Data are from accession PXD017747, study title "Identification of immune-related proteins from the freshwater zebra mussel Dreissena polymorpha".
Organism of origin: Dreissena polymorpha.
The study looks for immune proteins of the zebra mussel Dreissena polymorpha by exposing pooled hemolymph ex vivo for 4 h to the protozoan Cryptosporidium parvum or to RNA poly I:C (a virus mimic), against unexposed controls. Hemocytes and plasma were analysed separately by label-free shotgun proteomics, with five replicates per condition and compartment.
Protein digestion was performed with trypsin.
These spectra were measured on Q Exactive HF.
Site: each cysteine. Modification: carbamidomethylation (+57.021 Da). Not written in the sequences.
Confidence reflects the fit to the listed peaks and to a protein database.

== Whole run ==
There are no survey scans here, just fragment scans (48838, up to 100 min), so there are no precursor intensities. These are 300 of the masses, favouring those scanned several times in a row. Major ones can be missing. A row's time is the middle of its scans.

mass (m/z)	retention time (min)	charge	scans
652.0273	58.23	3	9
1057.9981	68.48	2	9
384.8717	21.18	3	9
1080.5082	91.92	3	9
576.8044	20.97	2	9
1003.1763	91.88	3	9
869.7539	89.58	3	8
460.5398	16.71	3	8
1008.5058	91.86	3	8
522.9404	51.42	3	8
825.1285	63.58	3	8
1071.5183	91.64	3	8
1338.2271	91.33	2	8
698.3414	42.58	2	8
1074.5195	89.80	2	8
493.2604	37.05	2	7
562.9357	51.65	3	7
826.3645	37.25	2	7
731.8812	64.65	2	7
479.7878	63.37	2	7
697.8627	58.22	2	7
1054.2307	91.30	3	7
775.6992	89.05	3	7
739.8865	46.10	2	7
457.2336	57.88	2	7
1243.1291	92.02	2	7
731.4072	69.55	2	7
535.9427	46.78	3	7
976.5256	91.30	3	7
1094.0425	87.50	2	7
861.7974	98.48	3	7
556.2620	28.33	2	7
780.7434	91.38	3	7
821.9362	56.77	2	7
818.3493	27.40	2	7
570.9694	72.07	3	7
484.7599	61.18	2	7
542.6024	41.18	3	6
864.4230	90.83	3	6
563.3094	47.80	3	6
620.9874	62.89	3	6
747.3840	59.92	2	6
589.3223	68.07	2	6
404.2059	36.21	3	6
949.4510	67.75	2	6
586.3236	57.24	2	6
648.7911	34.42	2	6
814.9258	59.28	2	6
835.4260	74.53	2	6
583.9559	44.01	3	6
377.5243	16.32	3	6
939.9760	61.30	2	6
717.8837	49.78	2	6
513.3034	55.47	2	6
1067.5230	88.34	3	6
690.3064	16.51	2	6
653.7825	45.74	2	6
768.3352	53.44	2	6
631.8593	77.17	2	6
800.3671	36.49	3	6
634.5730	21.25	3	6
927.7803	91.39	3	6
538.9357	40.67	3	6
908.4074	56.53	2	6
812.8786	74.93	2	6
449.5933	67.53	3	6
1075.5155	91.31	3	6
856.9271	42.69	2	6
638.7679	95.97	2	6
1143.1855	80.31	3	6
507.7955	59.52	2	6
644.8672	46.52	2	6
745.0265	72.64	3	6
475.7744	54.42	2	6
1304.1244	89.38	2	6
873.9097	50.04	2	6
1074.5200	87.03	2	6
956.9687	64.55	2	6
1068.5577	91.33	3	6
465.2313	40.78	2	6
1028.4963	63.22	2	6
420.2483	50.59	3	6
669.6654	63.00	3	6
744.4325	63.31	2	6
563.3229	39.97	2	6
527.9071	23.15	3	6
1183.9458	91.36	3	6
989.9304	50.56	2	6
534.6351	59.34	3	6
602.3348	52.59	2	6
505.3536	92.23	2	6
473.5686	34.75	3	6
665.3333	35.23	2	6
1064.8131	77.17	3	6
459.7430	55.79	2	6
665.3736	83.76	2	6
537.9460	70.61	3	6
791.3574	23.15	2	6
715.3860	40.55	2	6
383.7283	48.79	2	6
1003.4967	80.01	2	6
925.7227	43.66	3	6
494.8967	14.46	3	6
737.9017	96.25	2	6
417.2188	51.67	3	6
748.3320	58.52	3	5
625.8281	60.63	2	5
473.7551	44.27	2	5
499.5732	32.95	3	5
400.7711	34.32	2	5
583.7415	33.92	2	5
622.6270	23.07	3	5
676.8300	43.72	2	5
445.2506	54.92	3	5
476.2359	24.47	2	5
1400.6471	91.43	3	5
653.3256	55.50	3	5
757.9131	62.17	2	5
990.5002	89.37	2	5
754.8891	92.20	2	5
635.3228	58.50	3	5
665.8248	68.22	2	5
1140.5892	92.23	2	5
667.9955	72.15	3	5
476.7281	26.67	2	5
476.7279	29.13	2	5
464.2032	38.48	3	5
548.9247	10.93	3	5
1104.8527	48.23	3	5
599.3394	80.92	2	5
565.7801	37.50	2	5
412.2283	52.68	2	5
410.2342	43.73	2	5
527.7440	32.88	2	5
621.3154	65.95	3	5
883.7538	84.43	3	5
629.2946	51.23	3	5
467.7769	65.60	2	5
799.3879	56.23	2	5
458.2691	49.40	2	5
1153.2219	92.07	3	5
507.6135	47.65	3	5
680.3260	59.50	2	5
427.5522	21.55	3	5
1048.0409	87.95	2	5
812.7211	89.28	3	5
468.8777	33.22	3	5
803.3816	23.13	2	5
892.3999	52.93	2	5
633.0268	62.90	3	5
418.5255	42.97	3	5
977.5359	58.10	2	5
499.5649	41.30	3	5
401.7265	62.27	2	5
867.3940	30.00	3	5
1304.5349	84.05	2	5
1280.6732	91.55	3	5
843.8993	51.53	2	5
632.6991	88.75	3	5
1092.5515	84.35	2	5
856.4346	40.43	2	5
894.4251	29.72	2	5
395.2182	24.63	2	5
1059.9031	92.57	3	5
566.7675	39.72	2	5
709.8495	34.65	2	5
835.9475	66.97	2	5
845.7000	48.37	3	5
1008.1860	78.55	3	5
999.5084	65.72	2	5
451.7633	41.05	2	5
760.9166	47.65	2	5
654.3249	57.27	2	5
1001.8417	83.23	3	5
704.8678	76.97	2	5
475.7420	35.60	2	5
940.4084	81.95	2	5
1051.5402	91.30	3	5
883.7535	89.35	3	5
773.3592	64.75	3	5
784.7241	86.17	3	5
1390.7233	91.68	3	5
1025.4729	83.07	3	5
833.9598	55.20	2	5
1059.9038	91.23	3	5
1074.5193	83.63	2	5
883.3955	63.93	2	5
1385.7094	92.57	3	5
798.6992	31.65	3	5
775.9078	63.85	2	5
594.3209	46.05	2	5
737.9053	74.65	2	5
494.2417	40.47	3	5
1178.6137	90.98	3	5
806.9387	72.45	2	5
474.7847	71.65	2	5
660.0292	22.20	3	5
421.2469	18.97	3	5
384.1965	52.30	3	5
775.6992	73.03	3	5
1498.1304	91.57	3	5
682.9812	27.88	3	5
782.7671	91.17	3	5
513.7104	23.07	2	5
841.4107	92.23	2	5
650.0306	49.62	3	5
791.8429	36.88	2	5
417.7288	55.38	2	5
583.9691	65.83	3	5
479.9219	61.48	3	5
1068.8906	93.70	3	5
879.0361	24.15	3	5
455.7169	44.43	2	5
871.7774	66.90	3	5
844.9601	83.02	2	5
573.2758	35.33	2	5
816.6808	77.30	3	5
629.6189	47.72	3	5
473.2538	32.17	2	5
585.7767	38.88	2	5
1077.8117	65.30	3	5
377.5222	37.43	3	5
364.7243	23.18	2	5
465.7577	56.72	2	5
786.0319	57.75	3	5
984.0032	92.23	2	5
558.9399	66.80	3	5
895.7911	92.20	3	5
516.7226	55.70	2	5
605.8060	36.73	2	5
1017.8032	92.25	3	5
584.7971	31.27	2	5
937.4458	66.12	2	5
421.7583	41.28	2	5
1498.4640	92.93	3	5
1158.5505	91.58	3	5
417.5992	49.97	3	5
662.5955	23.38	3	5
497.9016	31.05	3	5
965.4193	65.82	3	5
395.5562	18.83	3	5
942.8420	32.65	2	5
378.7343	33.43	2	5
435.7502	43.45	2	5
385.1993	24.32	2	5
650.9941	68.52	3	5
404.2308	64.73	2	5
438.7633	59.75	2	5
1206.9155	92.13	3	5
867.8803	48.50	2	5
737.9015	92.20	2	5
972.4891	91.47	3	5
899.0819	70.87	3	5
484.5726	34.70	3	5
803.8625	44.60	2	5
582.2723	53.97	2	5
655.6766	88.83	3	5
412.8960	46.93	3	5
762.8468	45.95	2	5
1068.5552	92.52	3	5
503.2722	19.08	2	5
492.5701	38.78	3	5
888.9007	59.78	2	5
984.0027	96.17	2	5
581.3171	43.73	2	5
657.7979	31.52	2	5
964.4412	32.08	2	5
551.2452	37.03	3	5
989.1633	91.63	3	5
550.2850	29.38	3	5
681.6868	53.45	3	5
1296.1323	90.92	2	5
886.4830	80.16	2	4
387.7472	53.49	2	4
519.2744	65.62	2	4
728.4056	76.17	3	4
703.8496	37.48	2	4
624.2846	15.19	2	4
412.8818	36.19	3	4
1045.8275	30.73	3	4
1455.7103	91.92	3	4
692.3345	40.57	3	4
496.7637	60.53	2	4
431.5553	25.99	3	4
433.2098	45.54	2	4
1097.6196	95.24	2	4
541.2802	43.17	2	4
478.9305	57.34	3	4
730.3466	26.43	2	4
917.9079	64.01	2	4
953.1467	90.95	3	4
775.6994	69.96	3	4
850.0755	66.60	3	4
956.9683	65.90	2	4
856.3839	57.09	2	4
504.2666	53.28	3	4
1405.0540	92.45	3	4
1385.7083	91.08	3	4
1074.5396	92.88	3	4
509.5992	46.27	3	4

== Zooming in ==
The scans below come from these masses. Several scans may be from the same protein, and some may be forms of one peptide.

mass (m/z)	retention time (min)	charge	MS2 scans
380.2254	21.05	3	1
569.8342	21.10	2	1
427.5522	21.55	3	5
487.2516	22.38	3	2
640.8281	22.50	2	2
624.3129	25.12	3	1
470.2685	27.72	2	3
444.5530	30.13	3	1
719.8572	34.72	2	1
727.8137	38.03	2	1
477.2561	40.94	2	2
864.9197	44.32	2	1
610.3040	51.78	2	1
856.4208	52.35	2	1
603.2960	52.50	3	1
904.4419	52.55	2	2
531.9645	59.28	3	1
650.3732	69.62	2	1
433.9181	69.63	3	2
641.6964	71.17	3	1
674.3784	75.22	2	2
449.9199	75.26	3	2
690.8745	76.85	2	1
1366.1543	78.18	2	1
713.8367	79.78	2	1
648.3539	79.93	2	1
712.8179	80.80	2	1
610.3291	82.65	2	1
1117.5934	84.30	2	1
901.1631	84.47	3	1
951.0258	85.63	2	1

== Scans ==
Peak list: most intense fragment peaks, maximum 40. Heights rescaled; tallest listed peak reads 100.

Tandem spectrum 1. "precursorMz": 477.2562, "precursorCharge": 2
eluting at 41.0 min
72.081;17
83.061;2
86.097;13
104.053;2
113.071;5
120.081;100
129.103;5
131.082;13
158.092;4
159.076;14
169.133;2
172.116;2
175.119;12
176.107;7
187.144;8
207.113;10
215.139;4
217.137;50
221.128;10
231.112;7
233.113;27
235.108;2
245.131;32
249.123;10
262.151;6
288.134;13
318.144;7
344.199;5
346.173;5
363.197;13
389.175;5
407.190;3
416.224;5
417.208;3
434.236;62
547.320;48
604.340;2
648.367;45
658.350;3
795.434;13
Explained peaks: 86.097 [immonium L/I], 120.081 [immonium F], 131.082 [a(2)], 158.092 [y(1)-NH3], 159.076 [b(2)], 175.119 [y(1)], 187.144 [int TI-CO], 207.113 [int SF-CO], 215.139 [int TI], 221.128 [int FT-CO], 231.112 [int FT-H2O], 235.108 [int SF], 249.123 [int FT], 262.151 [y(2)], 288.134 [b(3)-H2O], 346.173 [y(3)-NH3], 363.197 [y(3)], 407.190 [b(4)], 416.224 [y(4)-H2O], 417.208 [y(4)-NH3], 434.236 [y(4)], 547.320 [y(5)], 648.367 [y(6)], 795.434 [y(7)]
Call: ASFTIATSR
Reliability: confident
Source protein: Uncharacterized protein (DPMN_036581, A0A9D4RNZ0)

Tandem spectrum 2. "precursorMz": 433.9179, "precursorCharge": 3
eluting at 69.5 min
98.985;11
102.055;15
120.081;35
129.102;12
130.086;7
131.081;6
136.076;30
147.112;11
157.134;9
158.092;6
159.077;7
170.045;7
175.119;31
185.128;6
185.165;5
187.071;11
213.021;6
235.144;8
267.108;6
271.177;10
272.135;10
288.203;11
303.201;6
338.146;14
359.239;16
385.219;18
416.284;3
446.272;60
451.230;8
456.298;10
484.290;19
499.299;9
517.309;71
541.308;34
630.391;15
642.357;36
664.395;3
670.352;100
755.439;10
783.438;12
Explained peaks: 102.055 [immonium E], 131.081 [int AS-CO], 157.134 [int LA-CO], 158.092 [y(1)-NH3], 159.077 [int AS], 175.119 [y(1)], 185.128 [int LA], 187.071 [int GE], 271.177 [y(2)-NH3], 272.135 [b(2)], 288.203 [y(2)], 359.239 [y(3)], 385.219 [b(3)], 446.272 [y(4)], 484.290 [b(4)], 499.299 [y(5)-H2O], 517.309 [y(5)], 541.308 [b(5)], 630.391 [y(6)], 642.357 [a(6)], 670.352 [b(6)], 755.439 [a(7)], 783.438 [b(7)]
Call: RDLVGELASAIR
Reliability: confident
Source protein: alpha-L-fucosidase (DPMN_150075, A0A9D4J1P8)

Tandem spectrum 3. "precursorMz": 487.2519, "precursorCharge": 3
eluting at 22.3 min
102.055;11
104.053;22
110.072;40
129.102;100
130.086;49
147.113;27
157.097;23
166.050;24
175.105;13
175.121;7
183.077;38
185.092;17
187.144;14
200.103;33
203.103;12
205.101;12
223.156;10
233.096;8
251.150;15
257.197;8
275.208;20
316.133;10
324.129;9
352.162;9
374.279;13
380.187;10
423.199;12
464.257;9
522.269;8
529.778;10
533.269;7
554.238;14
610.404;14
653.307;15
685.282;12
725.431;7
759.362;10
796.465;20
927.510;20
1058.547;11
Explained peaks: 104.053 [immonium M], 110.072 [immonium H], 129.102 [y(1)-H2O], 130.086 [y(1)-NH3], 147.113 [y(1)], 183.077 [b(2)-NH3], 185.092 [int TT-H2O], 200.103 [b(2)], 203.103 [int TT], 205.101 [int TM-CO], 233.096 [int TM], 257.197 [y(2)-H2O], 275.208 [y(2)], 324.129 [int ADH], 352.162 [int DHV], 374.279 [y(3)], 423.199 [int ADHV], 464.257 [y(8)²⁺], 529.778 [y(9)²⁺], 610.404 [y(5)], 725.431 [y(6)], 796.465 [y(7)], 927.510 [y(8)], 1058.547 [y(9)]
Call: AQTTMMADHVVKK
Reliability: confident
Source protein: Uncharacterized protein (DPMN_036581, A0A9D4RNZ0)

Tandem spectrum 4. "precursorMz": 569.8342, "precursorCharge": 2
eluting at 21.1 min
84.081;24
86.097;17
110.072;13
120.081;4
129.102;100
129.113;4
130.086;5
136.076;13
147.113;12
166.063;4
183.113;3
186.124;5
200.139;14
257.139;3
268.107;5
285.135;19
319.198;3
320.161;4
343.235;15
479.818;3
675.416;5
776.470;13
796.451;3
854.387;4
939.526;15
Explained peaks: 84.081 [immonium K-NH3], 120.081 [immonium F], 129.102 [y(1)-H2O], 130.086 [y(1)-NH3], 136.076 [immonium Y], 147.113 [y(1)], 183.113 [b(2)-NH3], 200.139 [b(2)], 343.235 [y(3)], 675.416 [y(6)], 776.470 [y(7)], 796.451 [b(7)], 939.526 [y(8)]
Call: AKYTFGKPVK
Reliability: confident
Source protein: Uncharacterized protein (DPMN_036581, A0A9D4RNZ0)

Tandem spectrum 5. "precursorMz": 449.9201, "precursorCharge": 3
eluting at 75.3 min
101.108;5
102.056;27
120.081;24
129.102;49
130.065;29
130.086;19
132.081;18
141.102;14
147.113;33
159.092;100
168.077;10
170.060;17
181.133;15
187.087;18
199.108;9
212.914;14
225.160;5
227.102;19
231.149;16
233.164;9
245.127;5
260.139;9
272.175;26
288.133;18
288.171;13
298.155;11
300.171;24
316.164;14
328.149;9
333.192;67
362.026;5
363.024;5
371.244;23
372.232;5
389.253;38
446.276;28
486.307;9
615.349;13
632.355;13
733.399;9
Explained peaks: 101.108 [a(1)], 102.056 [immonium E], 120.081 [immonium F], 129.102 [y(1)-H2O], 130.086 [y(1)-NH3], 147.113 [y(1)], 159.092 [immonium W], 199.108 [int PE-CO], 225.160 [b(2)-NH3], 227.102 [int PE], 245.127 [int FP], 260.139 [int TW-CO], 272.175 [int WL-CO], 288.133 [int TW], 300.171 [int WL], 316.164 [y(2)-NH3], 328.149 [int PET], 333.192 [y(2)], 371.244 [b(3)-H2O], 372.232 [b(3)-NH3], 389.253 [b(3)], 446.276 [y(3)], 486.307 [b(4)], 615.349 [b(5)], 632.355 [y(4)], 733.399 [y(5)]
Call: KLFPETWLWK
Reliability: confident
Source protein: Uncharacterized protein (DPMN_036581, A0A9D4RNZ0)

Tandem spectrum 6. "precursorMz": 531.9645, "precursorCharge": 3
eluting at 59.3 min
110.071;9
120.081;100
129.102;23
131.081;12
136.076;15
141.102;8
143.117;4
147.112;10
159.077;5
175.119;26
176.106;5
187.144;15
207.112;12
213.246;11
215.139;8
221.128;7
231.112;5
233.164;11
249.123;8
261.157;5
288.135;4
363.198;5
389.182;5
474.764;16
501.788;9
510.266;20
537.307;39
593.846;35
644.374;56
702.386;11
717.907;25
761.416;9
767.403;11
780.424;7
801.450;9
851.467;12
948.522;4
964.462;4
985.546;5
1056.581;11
Explained peaks: 120.081 [immonium F], 131.081 [a(2)], 159.077 [b(2)], 175.119 [y(1)], 187.144 [int TI-CO], 215.139 [int TI], 221.128 [int FT-CO], 231.112 [int FT-H2O], 249.123 [int FT], 288.135 [b(3)-H2O], 389.182 [b(4)-H2O], 501.788 [y(8)²⁺], 537.307 [y(9)²⁺], 593.846 [y(10)²⁺], 644.374 [y(11)²⁺], 717.907 [y(12)²⁺], 761.416 [y(13)²⁺], 985.546 [y(8)-NH3], 1056.581 [y(9)-NH3]
Call: ASFTIATSRLEQLR with an M+1 precursor
Reliability: confident
Source protein: Uncharacterized protein (DPMN_036581, A0A9D4RNZ0)

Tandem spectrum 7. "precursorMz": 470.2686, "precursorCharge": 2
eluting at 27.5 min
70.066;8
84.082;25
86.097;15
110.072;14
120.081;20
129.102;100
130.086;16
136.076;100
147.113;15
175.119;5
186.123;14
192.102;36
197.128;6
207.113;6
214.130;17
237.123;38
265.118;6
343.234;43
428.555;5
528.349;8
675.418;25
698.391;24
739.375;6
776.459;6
Relative to scan 4, the neutral mass is about 199.13 Da lighter. Recurring here: scan 4's y(1), y(3), y(6) and y(7).
Explained peaks: 70.066 [immonium P], 84.082 [immonium K-NH3], 120.081 [immonium F], 129.102 [y(1)-H2O], 130.086 [y(1)-NH3], 136.076 [immonium Y], 147.113 [y(1)], 186.123 [int GK], 197.128 [int PV], 237.123 [a(2)], 265.118 [b(2)], 343.234 [y(3)], 528.349 [y(5)], 675.418 [y(6)], 776.459 [y(7)]
Call: YTFGKPVK
Reliability: probable
Source protein: Uncharacterized protein (DPMN_036581, A0A9D4RNZ0)

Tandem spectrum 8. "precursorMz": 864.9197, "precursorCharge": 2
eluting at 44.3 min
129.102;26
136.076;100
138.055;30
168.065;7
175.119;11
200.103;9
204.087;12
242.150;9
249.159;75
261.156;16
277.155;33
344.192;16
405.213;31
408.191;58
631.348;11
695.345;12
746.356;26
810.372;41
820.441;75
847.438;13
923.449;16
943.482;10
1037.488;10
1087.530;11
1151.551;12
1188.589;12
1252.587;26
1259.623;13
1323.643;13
Explained peaks: 129.102 [y(1)-H2O], 136.076 [immonium Y], 200.103 [int QA], 242.150 [int LQ], 249.159 [a(2)], 261.156 [y(2)], 277.155 [b(2)], 344.192 [y(3)-CH4SO], 405.213 [b(3)], 408.191 [y(3)], 695.345 [y(6)], 810.372 [y(7)], 923.449 [y(8)], 1037.488 [y(9)], 1151.551 [y(10)], 1188.589 [y(11)-CH4SO], 1252.587 [y(11)], 1259.623 [y(12)-CH4SO], 1323.643 [y(12)]
Call: YLQATNNLDSTVM[+15.9949]NK with an M+1 precursor
Reliability: confident
Source protein: Uncharacterized protein (DPMN_036581, A0A9D4RNZ0)

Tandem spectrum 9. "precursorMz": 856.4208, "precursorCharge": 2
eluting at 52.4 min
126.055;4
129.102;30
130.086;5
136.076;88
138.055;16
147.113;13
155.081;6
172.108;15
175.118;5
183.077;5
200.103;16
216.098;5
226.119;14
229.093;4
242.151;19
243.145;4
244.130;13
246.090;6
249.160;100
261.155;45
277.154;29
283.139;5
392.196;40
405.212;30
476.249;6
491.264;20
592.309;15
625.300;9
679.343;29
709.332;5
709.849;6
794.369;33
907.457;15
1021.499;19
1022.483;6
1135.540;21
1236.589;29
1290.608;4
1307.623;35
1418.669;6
Explained peaks: 129.102 [y(1)-H2O], 130.086 [y(1)-NH3], 136.076 [immonium Y], 147.113 [y(1)], 172.108 [int QA-CO], 200.103 [int QA], 216.098 [int TN], 229.093 [int NN], 242.151 [int LQ], 243.145 [y(2)-H2O], 244.130 [y(2)-NH3], 246.090 [int MN], 249.160 [a(2)], 261.155 [y(2)], 277.154 [b(2)], 392.196 [y(3)], 405.212 [b(3)], 476.249 [b(4)], 491.264 [y(4)], 592.309 [y(5)], 679.343 [y(6)], 794.369 [y(7)], 907.457 [y(8)], 1021.499 [y(9)], 1135.540 [y(10)], 1236.589 [y(11)], 1290.608 [y(12)-NH3], 1307.623 [y(12)]
Call: YLQATNNLDSTVMNK
Reliability: confident
Source protein: Uncharacterized protein (DPMN_036581, A0A9D4RNZ0)

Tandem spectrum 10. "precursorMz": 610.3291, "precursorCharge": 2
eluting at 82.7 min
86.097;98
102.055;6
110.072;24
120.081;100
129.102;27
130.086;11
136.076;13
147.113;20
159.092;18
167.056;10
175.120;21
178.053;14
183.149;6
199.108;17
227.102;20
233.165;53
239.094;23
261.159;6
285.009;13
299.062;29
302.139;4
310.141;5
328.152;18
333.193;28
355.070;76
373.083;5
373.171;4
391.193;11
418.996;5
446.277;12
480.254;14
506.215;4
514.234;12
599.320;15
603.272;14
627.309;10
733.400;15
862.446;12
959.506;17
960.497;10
Compared with scan 5, the neutral mass is about 128.09 Da lighter. Shared peaks include scan 5's y(1), y(2), y(3) and y(5). Moved by the same mass: that scan's b(3) to 261.159 (b(2) here).
Explained peaks: 86.097 [immonium L/I], 102.055 [immonium E], 120.081 [immonium F], 129.102 [y(1)-H2O], 130.086 [y(1)-NH3], 147.113 [y(1)], 159.092 [immonium W], 199.108 [int PE-CO], 227.102 [int PE], 233.165 [a(2)], 261.159 [b(2)], 310.141 [int PET-H2O], 328.152 [int PET], 333.193 [y(2)], 446.277 [y(3)], 480.254 [y(7)²⁺], 514.234 [int PETW], 733.400 [y(5)], 862.446 [y(6)], 959.506 [y(7)]
Call: LFPETWLWK
Reliability: probable
Source protein: Uncharacterized protein (DPMN_036581, A0A9D4RNZ0)

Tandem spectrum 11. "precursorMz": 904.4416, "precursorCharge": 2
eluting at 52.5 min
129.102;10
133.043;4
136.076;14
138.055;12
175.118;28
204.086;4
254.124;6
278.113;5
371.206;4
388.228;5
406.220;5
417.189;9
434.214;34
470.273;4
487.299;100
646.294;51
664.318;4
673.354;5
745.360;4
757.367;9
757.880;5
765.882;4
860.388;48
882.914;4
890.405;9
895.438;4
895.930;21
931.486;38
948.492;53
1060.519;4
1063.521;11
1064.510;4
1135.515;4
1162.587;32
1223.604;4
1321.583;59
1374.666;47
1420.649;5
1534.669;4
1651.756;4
Explained peaks: 136.076 [immonium Y], 175.118 [y(1)], 278.113 [b(2)], 371.206 [y(4)-NH3], 388.228 [y(4)], 406.220 [a(3)], 417.189 [b(3)-NH3], 434.214 [b(3)], 470.273 [y(5)-NH3], 487.299 [y(5)], 646.294 [b(5)], 673.354 [y(7)], 745.360 [b(6)], 757.367 [y(14)-NH3²⁺], 765.882 [y(14)²⁺], 860.388 [b(7)], 895.438 [parent-H2O²⁺], 895.930 [parent-NH3²⁺], 948.492 [y(9)], 1063.521 [y(10)], 1135.515 [b(9)], 1162.587 [y(11)], 1321.583 [b(11)], 1374.666 [y(13)], 1420.649 [b(12)], 1534.669 [b(14)]
Call: YNRPDVDFQADVGGVR
Reliability: likely

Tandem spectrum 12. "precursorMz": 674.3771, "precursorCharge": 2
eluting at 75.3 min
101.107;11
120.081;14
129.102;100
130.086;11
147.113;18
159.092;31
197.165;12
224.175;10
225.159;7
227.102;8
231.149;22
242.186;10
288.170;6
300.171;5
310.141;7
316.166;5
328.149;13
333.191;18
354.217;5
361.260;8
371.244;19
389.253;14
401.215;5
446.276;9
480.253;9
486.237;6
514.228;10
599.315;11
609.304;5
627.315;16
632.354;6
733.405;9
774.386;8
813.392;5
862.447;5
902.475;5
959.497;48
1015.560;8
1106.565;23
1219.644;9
Same neutral mass as scan 5, in a different charge state and at about the same time. Shared peaks include that scan's b(3), y(1), y(2), y(3), y(4) and y(5).
Explained peaks: 101.107 [a(1)], 120.081 [immonium F], 129.102 [y(1)-H2O], 130.086 [y(1)-NH3], 147.113 [y(1)], 159.092 [immonium W], 224.175 [b(2)-H2O], 225.159 [b(2)-NH3], 227.102 [int PE], 242.186 [b(2)], 300.171 [int WL], 310.141 [int PET-H2O], 316.166 [y(2)-NH3], 328.149 [int PET], 333.191 [y(2)], 361.260 [a(3)], 371.244 [b(3)-H2O], 389.253 [b(3)], 401.215 [int TWL], 446.276 [y(3)], 480.253 [y(7)²⁺], 514.228 [int PETW], 627.315 [int PETWL], 632.354 [y(4)], 733.405 [y(5)], 813.392 [int PETWLW], 862.447 [y(6)], 902.475 [b(7)], 959.497 [y(7)], 1015.560 [b(8)], 1106.565 [y(8)], 1219.644 [y(9)]
Call: KLFPETWLWK
Reliability: confident
Source protein: Uncharacterized protein (DPMN_036581, A0A9D4RNZ0)

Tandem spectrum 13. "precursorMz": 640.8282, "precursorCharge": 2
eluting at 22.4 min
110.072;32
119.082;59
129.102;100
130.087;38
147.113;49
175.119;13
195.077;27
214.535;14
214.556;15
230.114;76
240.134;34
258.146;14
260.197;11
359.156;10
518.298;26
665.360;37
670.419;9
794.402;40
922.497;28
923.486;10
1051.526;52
Explained peaks: 129.102 [y(1)-H2O], 130.087 [y(1)-NH3], 147.113 [y(1)], 230.114 [b(2)], 240.134 [int EK-H2O], 258.146 [int EK], 260.197 [y(2)], 359.156 [b(3)], 518.298 [y(5)], 665.360 [y(6)], 794.402 [y(7)], 922.497 [y(8)]
Call: TQEKEFSGNIK
Reliability: confident
Source protein: Uncharacterized protein (DPMN_036581, A0A9D4RNZ0)

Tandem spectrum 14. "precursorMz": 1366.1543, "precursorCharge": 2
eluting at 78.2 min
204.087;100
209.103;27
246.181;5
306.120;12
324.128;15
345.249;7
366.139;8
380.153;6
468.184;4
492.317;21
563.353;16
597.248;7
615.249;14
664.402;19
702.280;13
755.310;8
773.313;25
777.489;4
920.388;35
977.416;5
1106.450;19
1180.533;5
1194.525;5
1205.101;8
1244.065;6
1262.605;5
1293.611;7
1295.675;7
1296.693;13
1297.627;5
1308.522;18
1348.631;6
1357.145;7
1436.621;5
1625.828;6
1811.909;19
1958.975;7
Explained peaks: 209.103 [b(2)], 246.181 [y(2)], 306.120 [b(3)-H2O], 324.128 [b(3)], 345.249 [y(3)], 468.184 [b(5)], 492.317 [y(4)], 563.353 [y(5)], 597.248 [b(6)-H2O], 615.249 [b(6)], 664.402 [y(6)], 702.280 [b(7)], 755.310 [b(8)-H2O], 773.313 [b(8)], 777.489 [y(7)], 920.388 [b(9)], 977.416 [b(10)], 1106.450 [b(11)], 1295.675 [y(12)], 1297.627 [y(25)²⁺], 1308.522 [b(13)], 1357.145 [parent-H2O²⁺], 1436.621 [b(14)], 1625.828 [y(15)], 1811.909 [y(17)], 1958.975 [y(18)]
Call: HADGSFSAFGESDKSGSTWLTAFVVK
Reliability: confident
Source protein: Uncharacterized protein (DPMN_036581, A0A9D4RNZ0)

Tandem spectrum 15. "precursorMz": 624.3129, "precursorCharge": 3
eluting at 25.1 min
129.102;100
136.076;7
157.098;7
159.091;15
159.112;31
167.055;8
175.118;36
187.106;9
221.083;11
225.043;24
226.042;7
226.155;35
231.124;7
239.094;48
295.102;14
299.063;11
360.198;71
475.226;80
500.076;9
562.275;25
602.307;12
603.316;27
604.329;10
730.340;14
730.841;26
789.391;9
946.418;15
Explained peaks: 159.091 [immonium W], 159.112 [a(2)], 175.118 [y(1)], 187.106 [b(2)], 226.155 [int PK], 360.198 [y(3)], 475.226 [y(4)], 562.275 [y(13)³⁺], 603.316 [y(5)], 730.340 [y(11)²⁺], 789.391 [y(6)]
Call: VSPKHEQFEWKN[+0.9840]GQR
Reliability: confident
Source protein: Uncharacterized protein (DPMN_036581, A0A9D4RNZ0)

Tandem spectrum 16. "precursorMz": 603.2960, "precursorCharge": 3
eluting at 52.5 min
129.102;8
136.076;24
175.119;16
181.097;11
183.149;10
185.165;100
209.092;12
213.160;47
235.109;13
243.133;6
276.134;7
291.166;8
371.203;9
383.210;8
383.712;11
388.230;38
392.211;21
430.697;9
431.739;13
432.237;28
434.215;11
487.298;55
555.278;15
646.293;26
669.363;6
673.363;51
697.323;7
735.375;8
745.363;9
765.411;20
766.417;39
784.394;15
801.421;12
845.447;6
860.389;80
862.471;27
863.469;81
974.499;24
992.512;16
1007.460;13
Explained peaks: 136.076 [immonium Y], 175.119 [y(1)], 276.134 [int FQ], 371.203 [y(4)-NH3], 388.230 [y(4)], 392.211 [y(8)-H2O²⁺], 430.697 [b(7)²⁺], 434.215 [b(3)], 487.298 [y(5)], 646.293 [b(5)], 673.363 [y(7)], 745.363 [b(6)], 784.394 [y(8)-NH3], 801.421 [y(8)], 860.389 [b(7)], 1007.460 [b(8)]
Call: YNRPDVDFQADVGGVR
Reliability: likely

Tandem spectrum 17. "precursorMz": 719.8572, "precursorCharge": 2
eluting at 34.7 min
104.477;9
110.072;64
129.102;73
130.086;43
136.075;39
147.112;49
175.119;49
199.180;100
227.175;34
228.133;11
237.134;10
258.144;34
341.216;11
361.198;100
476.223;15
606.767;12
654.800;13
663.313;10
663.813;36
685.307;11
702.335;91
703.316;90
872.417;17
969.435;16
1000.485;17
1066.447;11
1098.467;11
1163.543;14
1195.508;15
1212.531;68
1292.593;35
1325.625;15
Explained peaks: 129.102 [y(1)-H2O], 130.086 [y(1)-NH3], 136.075 [immonium Y], 147.112 [y(1)], 199.180 [a(2)], 227.175 [b(2)], 228.133 [int LN], 258.144 [y(2)-H2O], 341.216 [b(3)], 476.223 [y(7)-H2O²⁺], 606.767 [y(9)²⁺], 654.800 [y(10)-NH3²⁺], 663.313 [y(10)²⁺], 872.417 [b(7)], 969.435 [y(7)], 1000.485 [b(8)], 1098.467 [y(8)], 1163.543 [b(9)], 1195.508 [y(9)-NH3], 1212.531 [y(9)], 1292.593 [b(10)], 1325.625 [y(10)]
Call: ILNEMRDQYEK
Reliability: confident
Source protein: Keratin, type I cytoskeletal 14 (KRT14, P02533, Homo sapiens) (or a close relative), a common contaminant

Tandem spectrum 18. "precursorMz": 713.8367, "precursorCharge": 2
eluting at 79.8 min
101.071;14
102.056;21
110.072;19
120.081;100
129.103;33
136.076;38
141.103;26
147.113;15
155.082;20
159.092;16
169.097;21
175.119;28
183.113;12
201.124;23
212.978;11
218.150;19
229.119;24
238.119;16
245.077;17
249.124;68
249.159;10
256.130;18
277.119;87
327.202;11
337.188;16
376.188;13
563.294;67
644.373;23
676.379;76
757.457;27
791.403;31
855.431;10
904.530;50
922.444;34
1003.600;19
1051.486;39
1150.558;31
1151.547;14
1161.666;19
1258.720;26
Explained peaks: 102.056 [immonium E], 120.081 [immonium F], 175.119 [y(1)], 201.124 [int EV-CO], 229.119 [int EV], 249.124 [a(2)], 277.119 [b(2)], 376.188 [b(3)], 563.294 [y(5)], 676.379 [y(6)], 791.403 [y(7)], 922.444 [y(8)], 1051.486 [y(9)], 1150.558 [y(10)]
Call: FEVEMDLPSFGR
Reliability: confident
Source protein: Uncharacterized protein (DPMN_036581, A0A9D4RNZ0)

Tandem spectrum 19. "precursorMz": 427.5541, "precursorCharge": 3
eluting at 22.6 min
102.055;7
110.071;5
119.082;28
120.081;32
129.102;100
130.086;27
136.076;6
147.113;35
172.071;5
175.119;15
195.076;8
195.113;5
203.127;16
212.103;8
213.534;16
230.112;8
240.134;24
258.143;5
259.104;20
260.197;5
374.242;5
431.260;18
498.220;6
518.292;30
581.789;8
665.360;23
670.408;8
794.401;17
Same neutral mass as scan 13, at another charge and at about the same time. The peaks in common include that scan's b(2), y(1), y(2), y(5), y(6) and y(7).
Explained peaks: 102.055 [immonium E], 120.081 [immonium F], 129.102 [y(1)-H2O], 130.086 [y(1)-NH3], 147.113 [y(1)], 172.071 [int GN], 212.103 [b(2)-H2O], 230.112 [b(2)], 240.134 [int EK-H2O], 258.143 [int EK], 259.104 [int SGN], 260.197 [y(2)], 374.242 [y(3)], 431.260 [y(4)], 518.292 [y(5)], 581.789 [y(10)-NH3²⁺], 665.360 [y(6)], 794.401 [y(7)]
Call: TQEKEFSGNIK
Reliability: confident
Source protein: Uncharacterized protein (DPMN_036581, A0A9D4RNZ0)

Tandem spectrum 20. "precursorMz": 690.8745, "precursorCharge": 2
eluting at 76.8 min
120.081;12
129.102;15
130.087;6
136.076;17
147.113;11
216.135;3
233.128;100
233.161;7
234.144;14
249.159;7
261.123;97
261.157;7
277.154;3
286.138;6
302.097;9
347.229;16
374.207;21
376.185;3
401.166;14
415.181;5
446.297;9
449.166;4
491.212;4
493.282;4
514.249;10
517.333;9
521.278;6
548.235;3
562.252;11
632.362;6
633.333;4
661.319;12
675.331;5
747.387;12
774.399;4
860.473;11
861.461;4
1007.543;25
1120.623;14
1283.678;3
Explained peaks: 120.081 [immonium F], 129.102 [y(1)-H2O], 130.087 [y(1)-NH3], 136.076 [immonium Y], 147.113 [y(1)], 216.135 [y(2)-H2O], 233.128 [a(2)], 234.144 [y(2)], 249.159 [int YI-CO], 261.123 [b(2)], 261.157 [int IF], 277.154 [int YI], 286.138 [int DAV], 302.097 [int DDA], 347.229 [y(3)], 374.207 [b(3)], 376.185 [int FID], 401.166 [int DDAV], 415.181 [int IDDA], 446.297 [y(4)], 491.212 [int FIDD], 493.282 [a(4)], 517.333 [y(5)], 521.278 [b(4)], 632.362 [y(6)], 747.387 [y(7)], 860.473 [y(8)], 1007.543 [y(9)], 1120.623 [y(10)], 1283.678 [y(11)]
Call: PYIFIDDAVISK
Reliability: confident
Source protein: Uncharacterized protein (DPMN_036581, A0A9D4RNZ0)

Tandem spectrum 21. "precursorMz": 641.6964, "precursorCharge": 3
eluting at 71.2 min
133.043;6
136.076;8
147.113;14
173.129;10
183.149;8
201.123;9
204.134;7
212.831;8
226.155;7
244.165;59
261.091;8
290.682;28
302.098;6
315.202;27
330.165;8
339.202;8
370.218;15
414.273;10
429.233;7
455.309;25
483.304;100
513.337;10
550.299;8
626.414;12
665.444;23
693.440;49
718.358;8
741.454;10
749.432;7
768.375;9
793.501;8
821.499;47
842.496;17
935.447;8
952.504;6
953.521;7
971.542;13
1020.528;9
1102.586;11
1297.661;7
Explained peaks: 147.113 [y(1)], 226.155 [y(2)-H2O], 244.165 [y(2)], 261.091 [int ME], 290.682 [b(5)²⁺], 315.202 [y(3)], 330.165 [int TDI], 339.202 [int PLQ], 370.218 [b(3)], 414.273 [y(4)], 429.233 [int TDIV], 455.309 [a(4)], 483.304 [b(4)], 513.337 [y(5)], 626.414 [y(6)], 665.444 [a(6)], 693.440 [b(6)], 741.454 [y(7)], 793.501 [a(7)], 821.499 [b(7)], 842.496 [y(8)], 953.521 [y(9)-H2O], 971.542 [y(9)], 1102.586 [y(10)], 1297.661 [b(11)]
Call: RVNLPLQMETDIVVAPK
Reliability: confident
Source protein: Uncharacterized protein (DPMN_036581, A0A9D4RNZ0)

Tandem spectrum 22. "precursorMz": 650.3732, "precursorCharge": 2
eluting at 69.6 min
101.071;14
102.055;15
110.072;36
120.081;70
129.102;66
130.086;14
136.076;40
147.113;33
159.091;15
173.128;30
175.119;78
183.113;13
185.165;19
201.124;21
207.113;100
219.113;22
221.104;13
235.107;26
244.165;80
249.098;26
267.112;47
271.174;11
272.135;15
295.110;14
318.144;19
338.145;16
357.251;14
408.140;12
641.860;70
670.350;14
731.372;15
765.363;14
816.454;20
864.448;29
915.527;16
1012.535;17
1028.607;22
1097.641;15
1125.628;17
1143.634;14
Same neutral mass as scan 2, in a different charge state and at about the same time. The peaks in common include that scan's b(2), b(6) and y(1).
Explained peaks: 102.055 [immonium E], 175.119 [y(1)], 271.174 [y(2)-NH3], 272.135 [b(2)], 641.860 [parent-NH3²⁺], 670.350 [b(6)], 816.454 [y(8)], 915.527 [y(9)], 1012.535 [b(10)], 1028.607 [y(10)], 1125.628 [b(11)], 1143.634 [y(11)]
Call: RDLVGELASAIR
Reliability: confident
Source protein: alpha-L-fucosidase (DPMN_150075, A0A9D4J1P8)

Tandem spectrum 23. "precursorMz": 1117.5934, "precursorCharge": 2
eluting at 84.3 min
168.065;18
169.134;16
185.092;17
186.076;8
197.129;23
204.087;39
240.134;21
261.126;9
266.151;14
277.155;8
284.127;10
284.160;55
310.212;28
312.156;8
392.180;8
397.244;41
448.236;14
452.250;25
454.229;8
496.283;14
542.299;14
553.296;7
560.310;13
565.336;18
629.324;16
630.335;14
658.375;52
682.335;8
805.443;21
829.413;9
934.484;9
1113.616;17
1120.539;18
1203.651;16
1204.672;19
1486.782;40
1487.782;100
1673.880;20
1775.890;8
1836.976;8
Explained peaks: 185.092 [b(2)], 266.151 [b(3)-H2O], 284.160 [b(3)], 310.212 [int PVL], 397.244 [b(4)], 448.236 [y(4)], 454.229 [int PADGI], 542.299 [b(5)-H2O], 553.296 [int PADGIV], 560.310 [b(5)], 629.324 [b(6)-H2O], 658.375 [y(6)], 805.443 [y(7)], 934.484 [y(8)], 1203.651 [y(11)], 1486.782 [y(14)], 1487.782 [y(14) M+1]
Call: SPVLYSVPADGIVEFPISVDK with an M+2 precursor
Reliability: confident
Source protein: Uncharacterized protein (DPMN_036581, A0A9D4RNZ0)

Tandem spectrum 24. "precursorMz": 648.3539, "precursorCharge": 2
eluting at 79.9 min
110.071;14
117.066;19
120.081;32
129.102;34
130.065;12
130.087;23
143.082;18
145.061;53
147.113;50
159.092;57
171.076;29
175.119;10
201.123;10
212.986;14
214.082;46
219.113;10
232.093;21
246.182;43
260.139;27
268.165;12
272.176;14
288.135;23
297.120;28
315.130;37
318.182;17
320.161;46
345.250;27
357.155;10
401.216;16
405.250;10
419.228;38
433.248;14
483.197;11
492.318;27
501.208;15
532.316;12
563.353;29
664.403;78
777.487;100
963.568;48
Against scan 14, the neutral mass is about 1435.60 Da lighter. Shared peaks include scan 14's y(2), y(3), y(4), y(5), y(6) and y(7).
Explained peaks: 117.066 [a(2)], 120.081 [immonium F], 129.102 [y(1)-H2O], 130.087 [y(1)-NH3], 145.061 [b(2)], 147.113 [y(1)], 159.092 [immonium W], 214.082 [b(3)-H2O], 219.113 [int AF], 232.093 [b(3)], 246.182 [y(2)], 260.139 [int TW-CO], 288.135 [int TW], 315.130 [b(4)-H2O], 318.182 [int AFV], 320.161 [int TAF], 345.250 [y(3)], 401.216 [int TWL], 419.228 [int TAFV], 433.248 [int LTAF], 492.318 [y(4)], 501.208 [b(5)-H2O], 563.353 [y(5)], 664.403 [y(6)], 777.487 [y(7)], 963.568 [y(8)]
Call: SGSTWLTAFVVK
Reliability: confident
Source protein: Uncharacterized protein (DPMN_036581, A0A9D4RNZ0)

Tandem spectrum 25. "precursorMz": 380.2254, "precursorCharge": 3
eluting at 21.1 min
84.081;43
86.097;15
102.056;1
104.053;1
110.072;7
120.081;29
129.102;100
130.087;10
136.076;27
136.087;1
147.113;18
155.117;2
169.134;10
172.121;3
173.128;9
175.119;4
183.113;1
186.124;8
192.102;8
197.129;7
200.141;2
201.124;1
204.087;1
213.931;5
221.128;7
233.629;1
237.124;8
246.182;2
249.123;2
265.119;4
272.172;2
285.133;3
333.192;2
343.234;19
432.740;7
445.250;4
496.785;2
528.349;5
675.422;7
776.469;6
Same neutral mass as scan 4, at another charge and at about the same time. Shared peaks include scan 4's b(2), y(1), y(3), y(6) and y(7).
Explained peaks: 84.081 [immonium K-NH3], 120.081 [immonium F], 129.102 [y(1)-H2O], 130.087 [y(1)-NH3], 136.076 [immonium Y], 147.113 [y(1)], 172.121 [y(3)²⁺], 183.113 [b(2)-NH3], 200.141 [b(2)], 246.182 [y(2)], 333.192 [int FGK], 343.234 [y(3)], 496.785 [b(9)²⁺], 528.349 [y(5)], 675.422 [y(6)], 776.469 [y(7)]
Call: AKYTFGKPVK
Reliability: confident
Source protein: Uncharacterized protein (DPMN_036581, A0A9D4RNZ0)

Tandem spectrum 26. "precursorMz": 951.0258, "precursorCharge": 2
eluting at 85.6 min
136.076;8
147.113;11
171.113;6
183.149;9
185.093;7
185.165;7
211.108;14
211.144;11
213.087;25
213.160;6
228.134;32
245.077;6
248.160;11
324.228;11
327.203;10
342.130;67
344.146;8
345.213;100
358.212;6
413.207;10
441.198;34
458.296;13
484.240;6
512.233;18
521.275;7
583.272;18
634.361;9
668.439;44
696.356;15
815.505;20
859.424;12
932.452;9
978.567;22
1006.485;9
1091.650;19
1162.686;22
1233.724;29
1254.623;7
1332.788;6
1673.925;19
Explained peaks: 136.076 [immonium Y], 147.113 [y(1)], 171.113 [int VA], 183.149 [int PI-CO], 185.093 [int PD-CO], 211.108 [b(2)-NH3], 211.144 [int PI], 213.087 [int PD], 228.134 [b(2)], 245.077 [int DE], 248.160 [y(2)], 324.228 [int PII], 327.203 [y(3)-H2O], 342.130 [int PDE], 344.146 [int DEV], 345.213 [y(3)], 358.212 [int FPI], 441.198 [int PDEV], 458.296 [y(4)], 512.233 [int PDEVA], 521.275 [int LYFP], 583.272 [int PDEVAA], 668.439 [y(6)], 815.505 [y(7)], 978.567 [y(8)], 1091.650 [y(9)], 1162.686 [y(10)], 1233.724 [y(11)], 1332.788 [y(12)], 1673.925 [y(15)]
Call: VQPDEVAALYFPIIPTK
Reliability: confident
Source protein: Uncharacterized protein (DPMN_036581, A0A9D4RNZ0)

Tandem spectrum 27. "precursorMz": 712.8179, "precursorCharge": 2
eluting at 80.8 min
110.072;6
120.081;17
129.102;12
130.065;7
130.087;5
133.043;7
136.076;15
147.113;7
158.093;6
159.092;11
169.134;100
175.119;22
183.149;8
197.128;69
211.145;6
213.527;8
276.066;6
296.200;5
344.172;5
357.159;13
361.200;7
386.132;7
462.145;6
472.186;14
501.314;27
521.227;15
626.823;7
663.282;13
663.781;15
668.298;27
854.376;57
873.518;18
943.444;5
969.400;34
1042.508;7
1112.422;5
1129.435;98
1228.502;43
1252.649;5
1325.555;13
Explained peaks: 120.081 [immonium F], 133.043 [immonium C(cam)], 158.093 [y(1)-NH3], 159.092 [immonium W], 169.134 [a(2)], 175.119 [y(1)], 197.128 [b(2)], 276.066 [int CD], 296.200 [b(3)], 344.172 [y(2)-NH3], 357.159 [int PVC], 361.200 [y(2)], 462.145 [int CDW], 472.186 [int PVCD], 521.227 [y(3)], 663.282 [y(9)²⁺], 663.781 [y(9)²⁺ M+1], 668.298 [y(4)], 854.376 [y(5)], 969.400 [y(6)], 1129.435 [y(7)], 1228.502 [y(8)], 1325.555 [y(9)]
Call: VPVCDWFCWR
Reliability: confident
Source protein: Uncharacterized protein (DPMN_036581, A0A9D4RNZ0)

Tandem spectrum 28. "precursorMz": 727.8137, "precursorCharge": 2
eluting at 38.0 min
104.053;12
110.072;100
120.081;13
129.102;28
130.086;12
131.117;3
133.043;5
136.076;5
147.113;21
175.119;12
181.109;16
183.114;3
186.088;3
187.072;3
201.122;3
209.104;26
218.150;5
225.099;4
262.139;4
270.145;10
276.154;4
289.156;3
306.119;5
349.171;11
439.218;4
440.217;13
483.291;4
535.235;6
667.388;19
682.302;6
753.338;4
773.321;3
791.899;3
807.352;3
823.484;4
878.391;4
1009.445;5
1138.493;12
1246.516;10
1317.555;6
Compared with scan 14, this peptide measures about 1276.68 Da lighter. Shared peaks include scan 14's b(2) and b(8). Shifted by that mass: that scan's y(17) to 535.235 (y(5) here), y(18) to 682.302 (y(6) here).
Explained peaks: 110.072 [immonium H], 120.081 [immonium F], 129.102 [y(1)-H2O], 130.086 [y(1)-NH3], 147.113 [y(1)], 181.109 [a(2)], 187.072 [int AD], 209.104 [b(2)], 262.139 [y(2)], 306.119 [b(3)-H2O], 349.171 [y(3)], 535.235 [y(5)], 682.302 [y(6)], 753.338 [y(7)], 773.321 [b(8)], 1246.516 [y(12)], 1317.555 [y(13)]
Call: HADGSFSAFGESDK
Reliability: confident
Source protein: Uncharacterized protein (DPMN_036581, A0A9D4RNZ0)

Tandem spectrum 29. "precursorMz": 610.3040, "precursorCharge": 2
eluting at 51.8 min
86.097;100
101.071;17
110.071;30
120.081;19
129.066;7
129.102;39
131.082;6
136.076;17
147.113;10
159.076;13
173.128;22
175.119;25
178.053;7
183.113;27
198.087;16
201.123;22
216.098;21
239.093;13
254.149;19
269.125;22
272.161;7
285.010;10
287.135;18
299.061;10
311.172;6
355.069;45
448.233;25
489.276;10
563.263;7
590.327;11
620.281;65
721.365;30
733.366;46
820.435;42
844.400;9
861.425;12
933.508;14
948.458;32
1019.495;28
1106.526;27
Explained peaks: 86.097 [immonium L/I], 101.071 [immonium Q], 131.082 [int SA-CO], 159.076 [int SA], 173.128 [a(2)], 175.119 [y(1)], 183.113 [b(2)-H2O], 198.087 [int SQ-H2O], 201.123 [b(2)], 216.098 [int SQ], 254.149 [b(3)-H2O], 269.125 [int ASQ-H2O], 272.161 [b(3)], 287.135 [int ASQ], 448.233 [y(3)], 563.263 [y(4)], 620.281 [y(5)], 733.366 [y(6)], 844.400 [y(7)-NH3], 861.425 [y(7)], 948.458 [y(8)], 1019.495 [y(9)], 1106.526 [y(10)]
Call: ISASQLGDCLR
Reliability: probable
Source protein: EF-hand domain-containing protein (DPMN_078217, A0A9D4BQB1)

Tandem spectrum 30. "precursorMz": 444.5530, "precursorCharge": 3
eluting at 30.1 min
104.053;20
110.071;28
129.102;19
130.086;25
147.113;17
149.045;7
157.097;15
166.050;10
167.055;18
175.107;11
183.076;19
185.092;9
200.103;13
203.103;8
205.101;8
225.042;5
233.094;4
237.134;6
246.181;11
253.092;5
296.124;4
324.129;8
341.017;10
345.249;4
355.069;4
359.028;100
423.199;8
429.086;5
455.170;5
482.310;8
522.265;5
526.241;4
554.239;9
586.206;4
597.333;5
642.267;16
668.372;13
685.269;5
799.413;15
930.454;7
Against scan 3, the neutral mass is about 128.10 Da lighter. Shared peaks include scan 3's b(2) and y(1). Shifted by that mass: that scan's y(3) to 246.181 (y(2) here), y(5) to 482.310 (y(4) here), y(6) to 597.333 (y(5) here), y(7) to 668.372 (y(6) here), y(8) to 799.413 (y(7) here).
Explained peaks: 104.053 [immonium M], 110.071 [immonium H], 129.102 [y(1)-H2O], 130.086 [y(1)-NH3], 147.113 [y(1)], 183.076 [b(2)-NH3], 200.103 [b(2)], 246.181 [y(2)], 324.129 [int ADH], 345.249 [y(3)], 423.199 [int ADHV], 455.170 [int MADH], 482.310 [y(4)], 597.333 [y(5)], 668.372 [y(6)], 799.413 [y(7)], 930.454 [y(8)]
Call: AQTTMMADHVVK
Reliability: confident
Source protein: Uncharacterized protein (DPMN_036581, A0A9D4RNZ0)

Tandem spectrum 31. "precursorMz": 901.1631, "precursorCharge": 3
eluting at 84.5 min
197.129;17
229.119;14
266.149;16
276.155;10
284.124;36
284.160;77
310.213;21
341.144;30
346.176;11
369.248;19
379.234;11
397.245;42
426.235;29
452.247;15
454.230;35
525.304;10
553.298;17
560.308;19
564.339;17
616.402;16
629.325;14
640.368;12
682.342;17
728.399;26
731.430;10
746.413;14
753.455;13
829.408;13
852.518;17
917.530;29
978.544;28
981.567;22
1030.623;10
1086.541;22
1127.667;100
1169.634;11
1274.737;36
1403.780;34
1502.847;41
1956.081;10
Explained peaks: 197.129 [int PV], 229.119 [int VE], 266.149 [b(3)-H2O], 276.155 [y(2)], 284.124 [int PAD], 284.160 [b(3)], 310.213 [int PVL], 341.144 [int PADG], 369.248 [a(4)], 379.234 [b(4)-H2O], 397.245 [b(4)], 454.230 [int PADGI], 553.298 [int PADGIV], 560.308 [b(5)], 564.339 [y(10)²⁺], 616.402 [y(5)], 629.325 [b(6)-H2O], 640.368 [int PISVDK], 728.399 [b(7)-H2O], 731.430 [y(6)], 746.413 [b(7)], 917.530 [y(8)], 978.544 [y(18)²⁺], 1030.623 [y(9)], 1086.541 [b(11)], 1127.667 [y(10)], 1274.737 [y(11)], 1403.780 [y(12)], 1502.847 [y(13)], 1956.081 [y(18)]
Call: SPVLYSVPADGIVEFPISVDKLVEK
Reliability: confident
Source protein: Uncharacterized protein (DPMN_036581, A0A9D4RNZ0)

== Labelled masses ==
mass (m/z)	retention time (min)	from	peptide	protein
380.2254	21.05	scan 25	AKYTFGKPVK	Uncharacterized protein (A0A9D4RNZ0)
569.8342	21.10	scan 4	AKYTFGKPVK	Uncharacterized protein (A0A9D4RNZ0)
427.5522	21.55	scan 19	TQEKEFSGNIK	Uncharacterized protein (A0A9D4RNZ0)
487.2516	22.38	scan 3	AQTTMMADHVVKK	Uncharacterized protein (A0A9D4RNZ0)
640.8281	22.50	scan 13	TQEKEFSGNIK	Uncharacterized protein (A0A9D4RNZ0)
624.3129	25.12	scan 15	VSPKHEQFEWKN[+0.9840]GQR	Uncharacterized protein (A0A9D4RNZ0)
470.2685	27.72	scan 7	YTFGKPVK	Uncharacterized protein (A0A9D4RNZ0)
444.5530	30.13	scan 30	AQTTMMADHVVK	Uncharacterized protein (A0A9D4RNZ0)
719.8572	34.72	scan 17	ILNEMRDQYEK	KRT14 of Homo sapiens (or a close relative), a contaminant
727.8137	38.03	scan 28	HADGSFSAFGESDK	Uncharacterized protein (A0A9D4RNZ0)
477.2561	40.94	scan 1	ASFTIATSR	Uncharacterized protein (A0A9D4RNZ0)
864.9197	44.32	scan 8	YLQATNNLDSTVM[+15.9949]NK with an M+1 precursor	Uncharacterized protein (A0A9D4RNZ0)
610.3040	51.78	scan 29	ISASQLGDCLR	EF-hand domain-containing protein (A0A9D4BQB1)
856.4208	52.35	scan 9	YLQATNNLDSTVMNK	Uncharacterized protein (A0A9D4RNZ0)
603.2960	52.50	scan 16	YNRPDVDFQADVGGVR (uncertain)	-
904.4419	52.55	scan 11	YNRPDVDFQADVGGVR (uncertain)	-
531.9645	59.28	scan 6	ASFTIATSRLEQLR with an M+1 precursor	Uncharacterized protein (A0A9D4RNZ0)
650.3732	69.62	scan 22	RDLVGELASAIR	alpha-L-fucosidase (A0A9D4J1P8)
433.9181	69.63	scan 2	RDLVGELASAIR	alpha-L-fucosidase (A0A9D4J1P8)
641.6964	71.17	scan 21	RVNLPLQMETDIVVAPK	Uncharacterized protein (A0A9D4RNZ0)
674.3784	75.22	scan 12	KLFPETWLWK	Uncharacterized protein (A0A9D4RNZ0)
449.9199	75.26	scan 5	KLFPETWLWK	Uncharacterized protein (A0A9D4RNZ0)
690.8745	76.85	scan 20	PYIFIDDAVISK	Uncharacterized protein (A0A9D4RNZ0)
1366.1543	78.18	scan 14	HADGSFSAFGESDKSGSTWLTAFVVK	Uncharacterized protein (A0A9D4RNZ0)
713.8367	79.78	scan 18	FEVEMDLPSFGR	Uncharacterized protein (A0A9D4RNZ0)
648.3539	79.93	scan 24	SGSTWLTAFVVK	Uncharacterized protein (A0A9D4RNZ0)
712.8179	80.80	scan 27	VPVCDWFCWR	Uncharacterized protein (A0A9D4RNZ0)
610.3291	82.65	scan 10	LFPETWLWK	Uncharacterized protein (A0A9D4RNZ0)
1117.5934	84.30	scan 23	SPVLYSVPADGIVEFPISVDK with an M+2 precursor	Uncharacterized protein (A0A9D4RNZ0)
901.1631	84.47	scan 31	SPVLYSVPADGIVEFPISVDKLVEK	Uncharacterized protein (A0A9D4RNZ0)
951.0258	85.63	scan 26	VQPDEVAALYFPIIPTK	Uncharacterized protein (A0A9D4RNZ0)

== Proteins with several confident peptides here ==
- Scans 1, 3, 4, 5, 6, 7, 8, 9, 10, 12, 13, 14, 15, 18, 19, 20, 21, 23, 24, 25, 26, 27, 28, 30 and 31: 21 peptides of Uncharacterized protein (DPMN_036581, A0A9D4RNZ0). These scans cover residues 228-260, 267-281, 298-311, 442-466, 657-666, 732-748, 758-767, 883-899, 909-921, 1009-1023, 1040-1065 and 1072-1083 of its 1116 residues.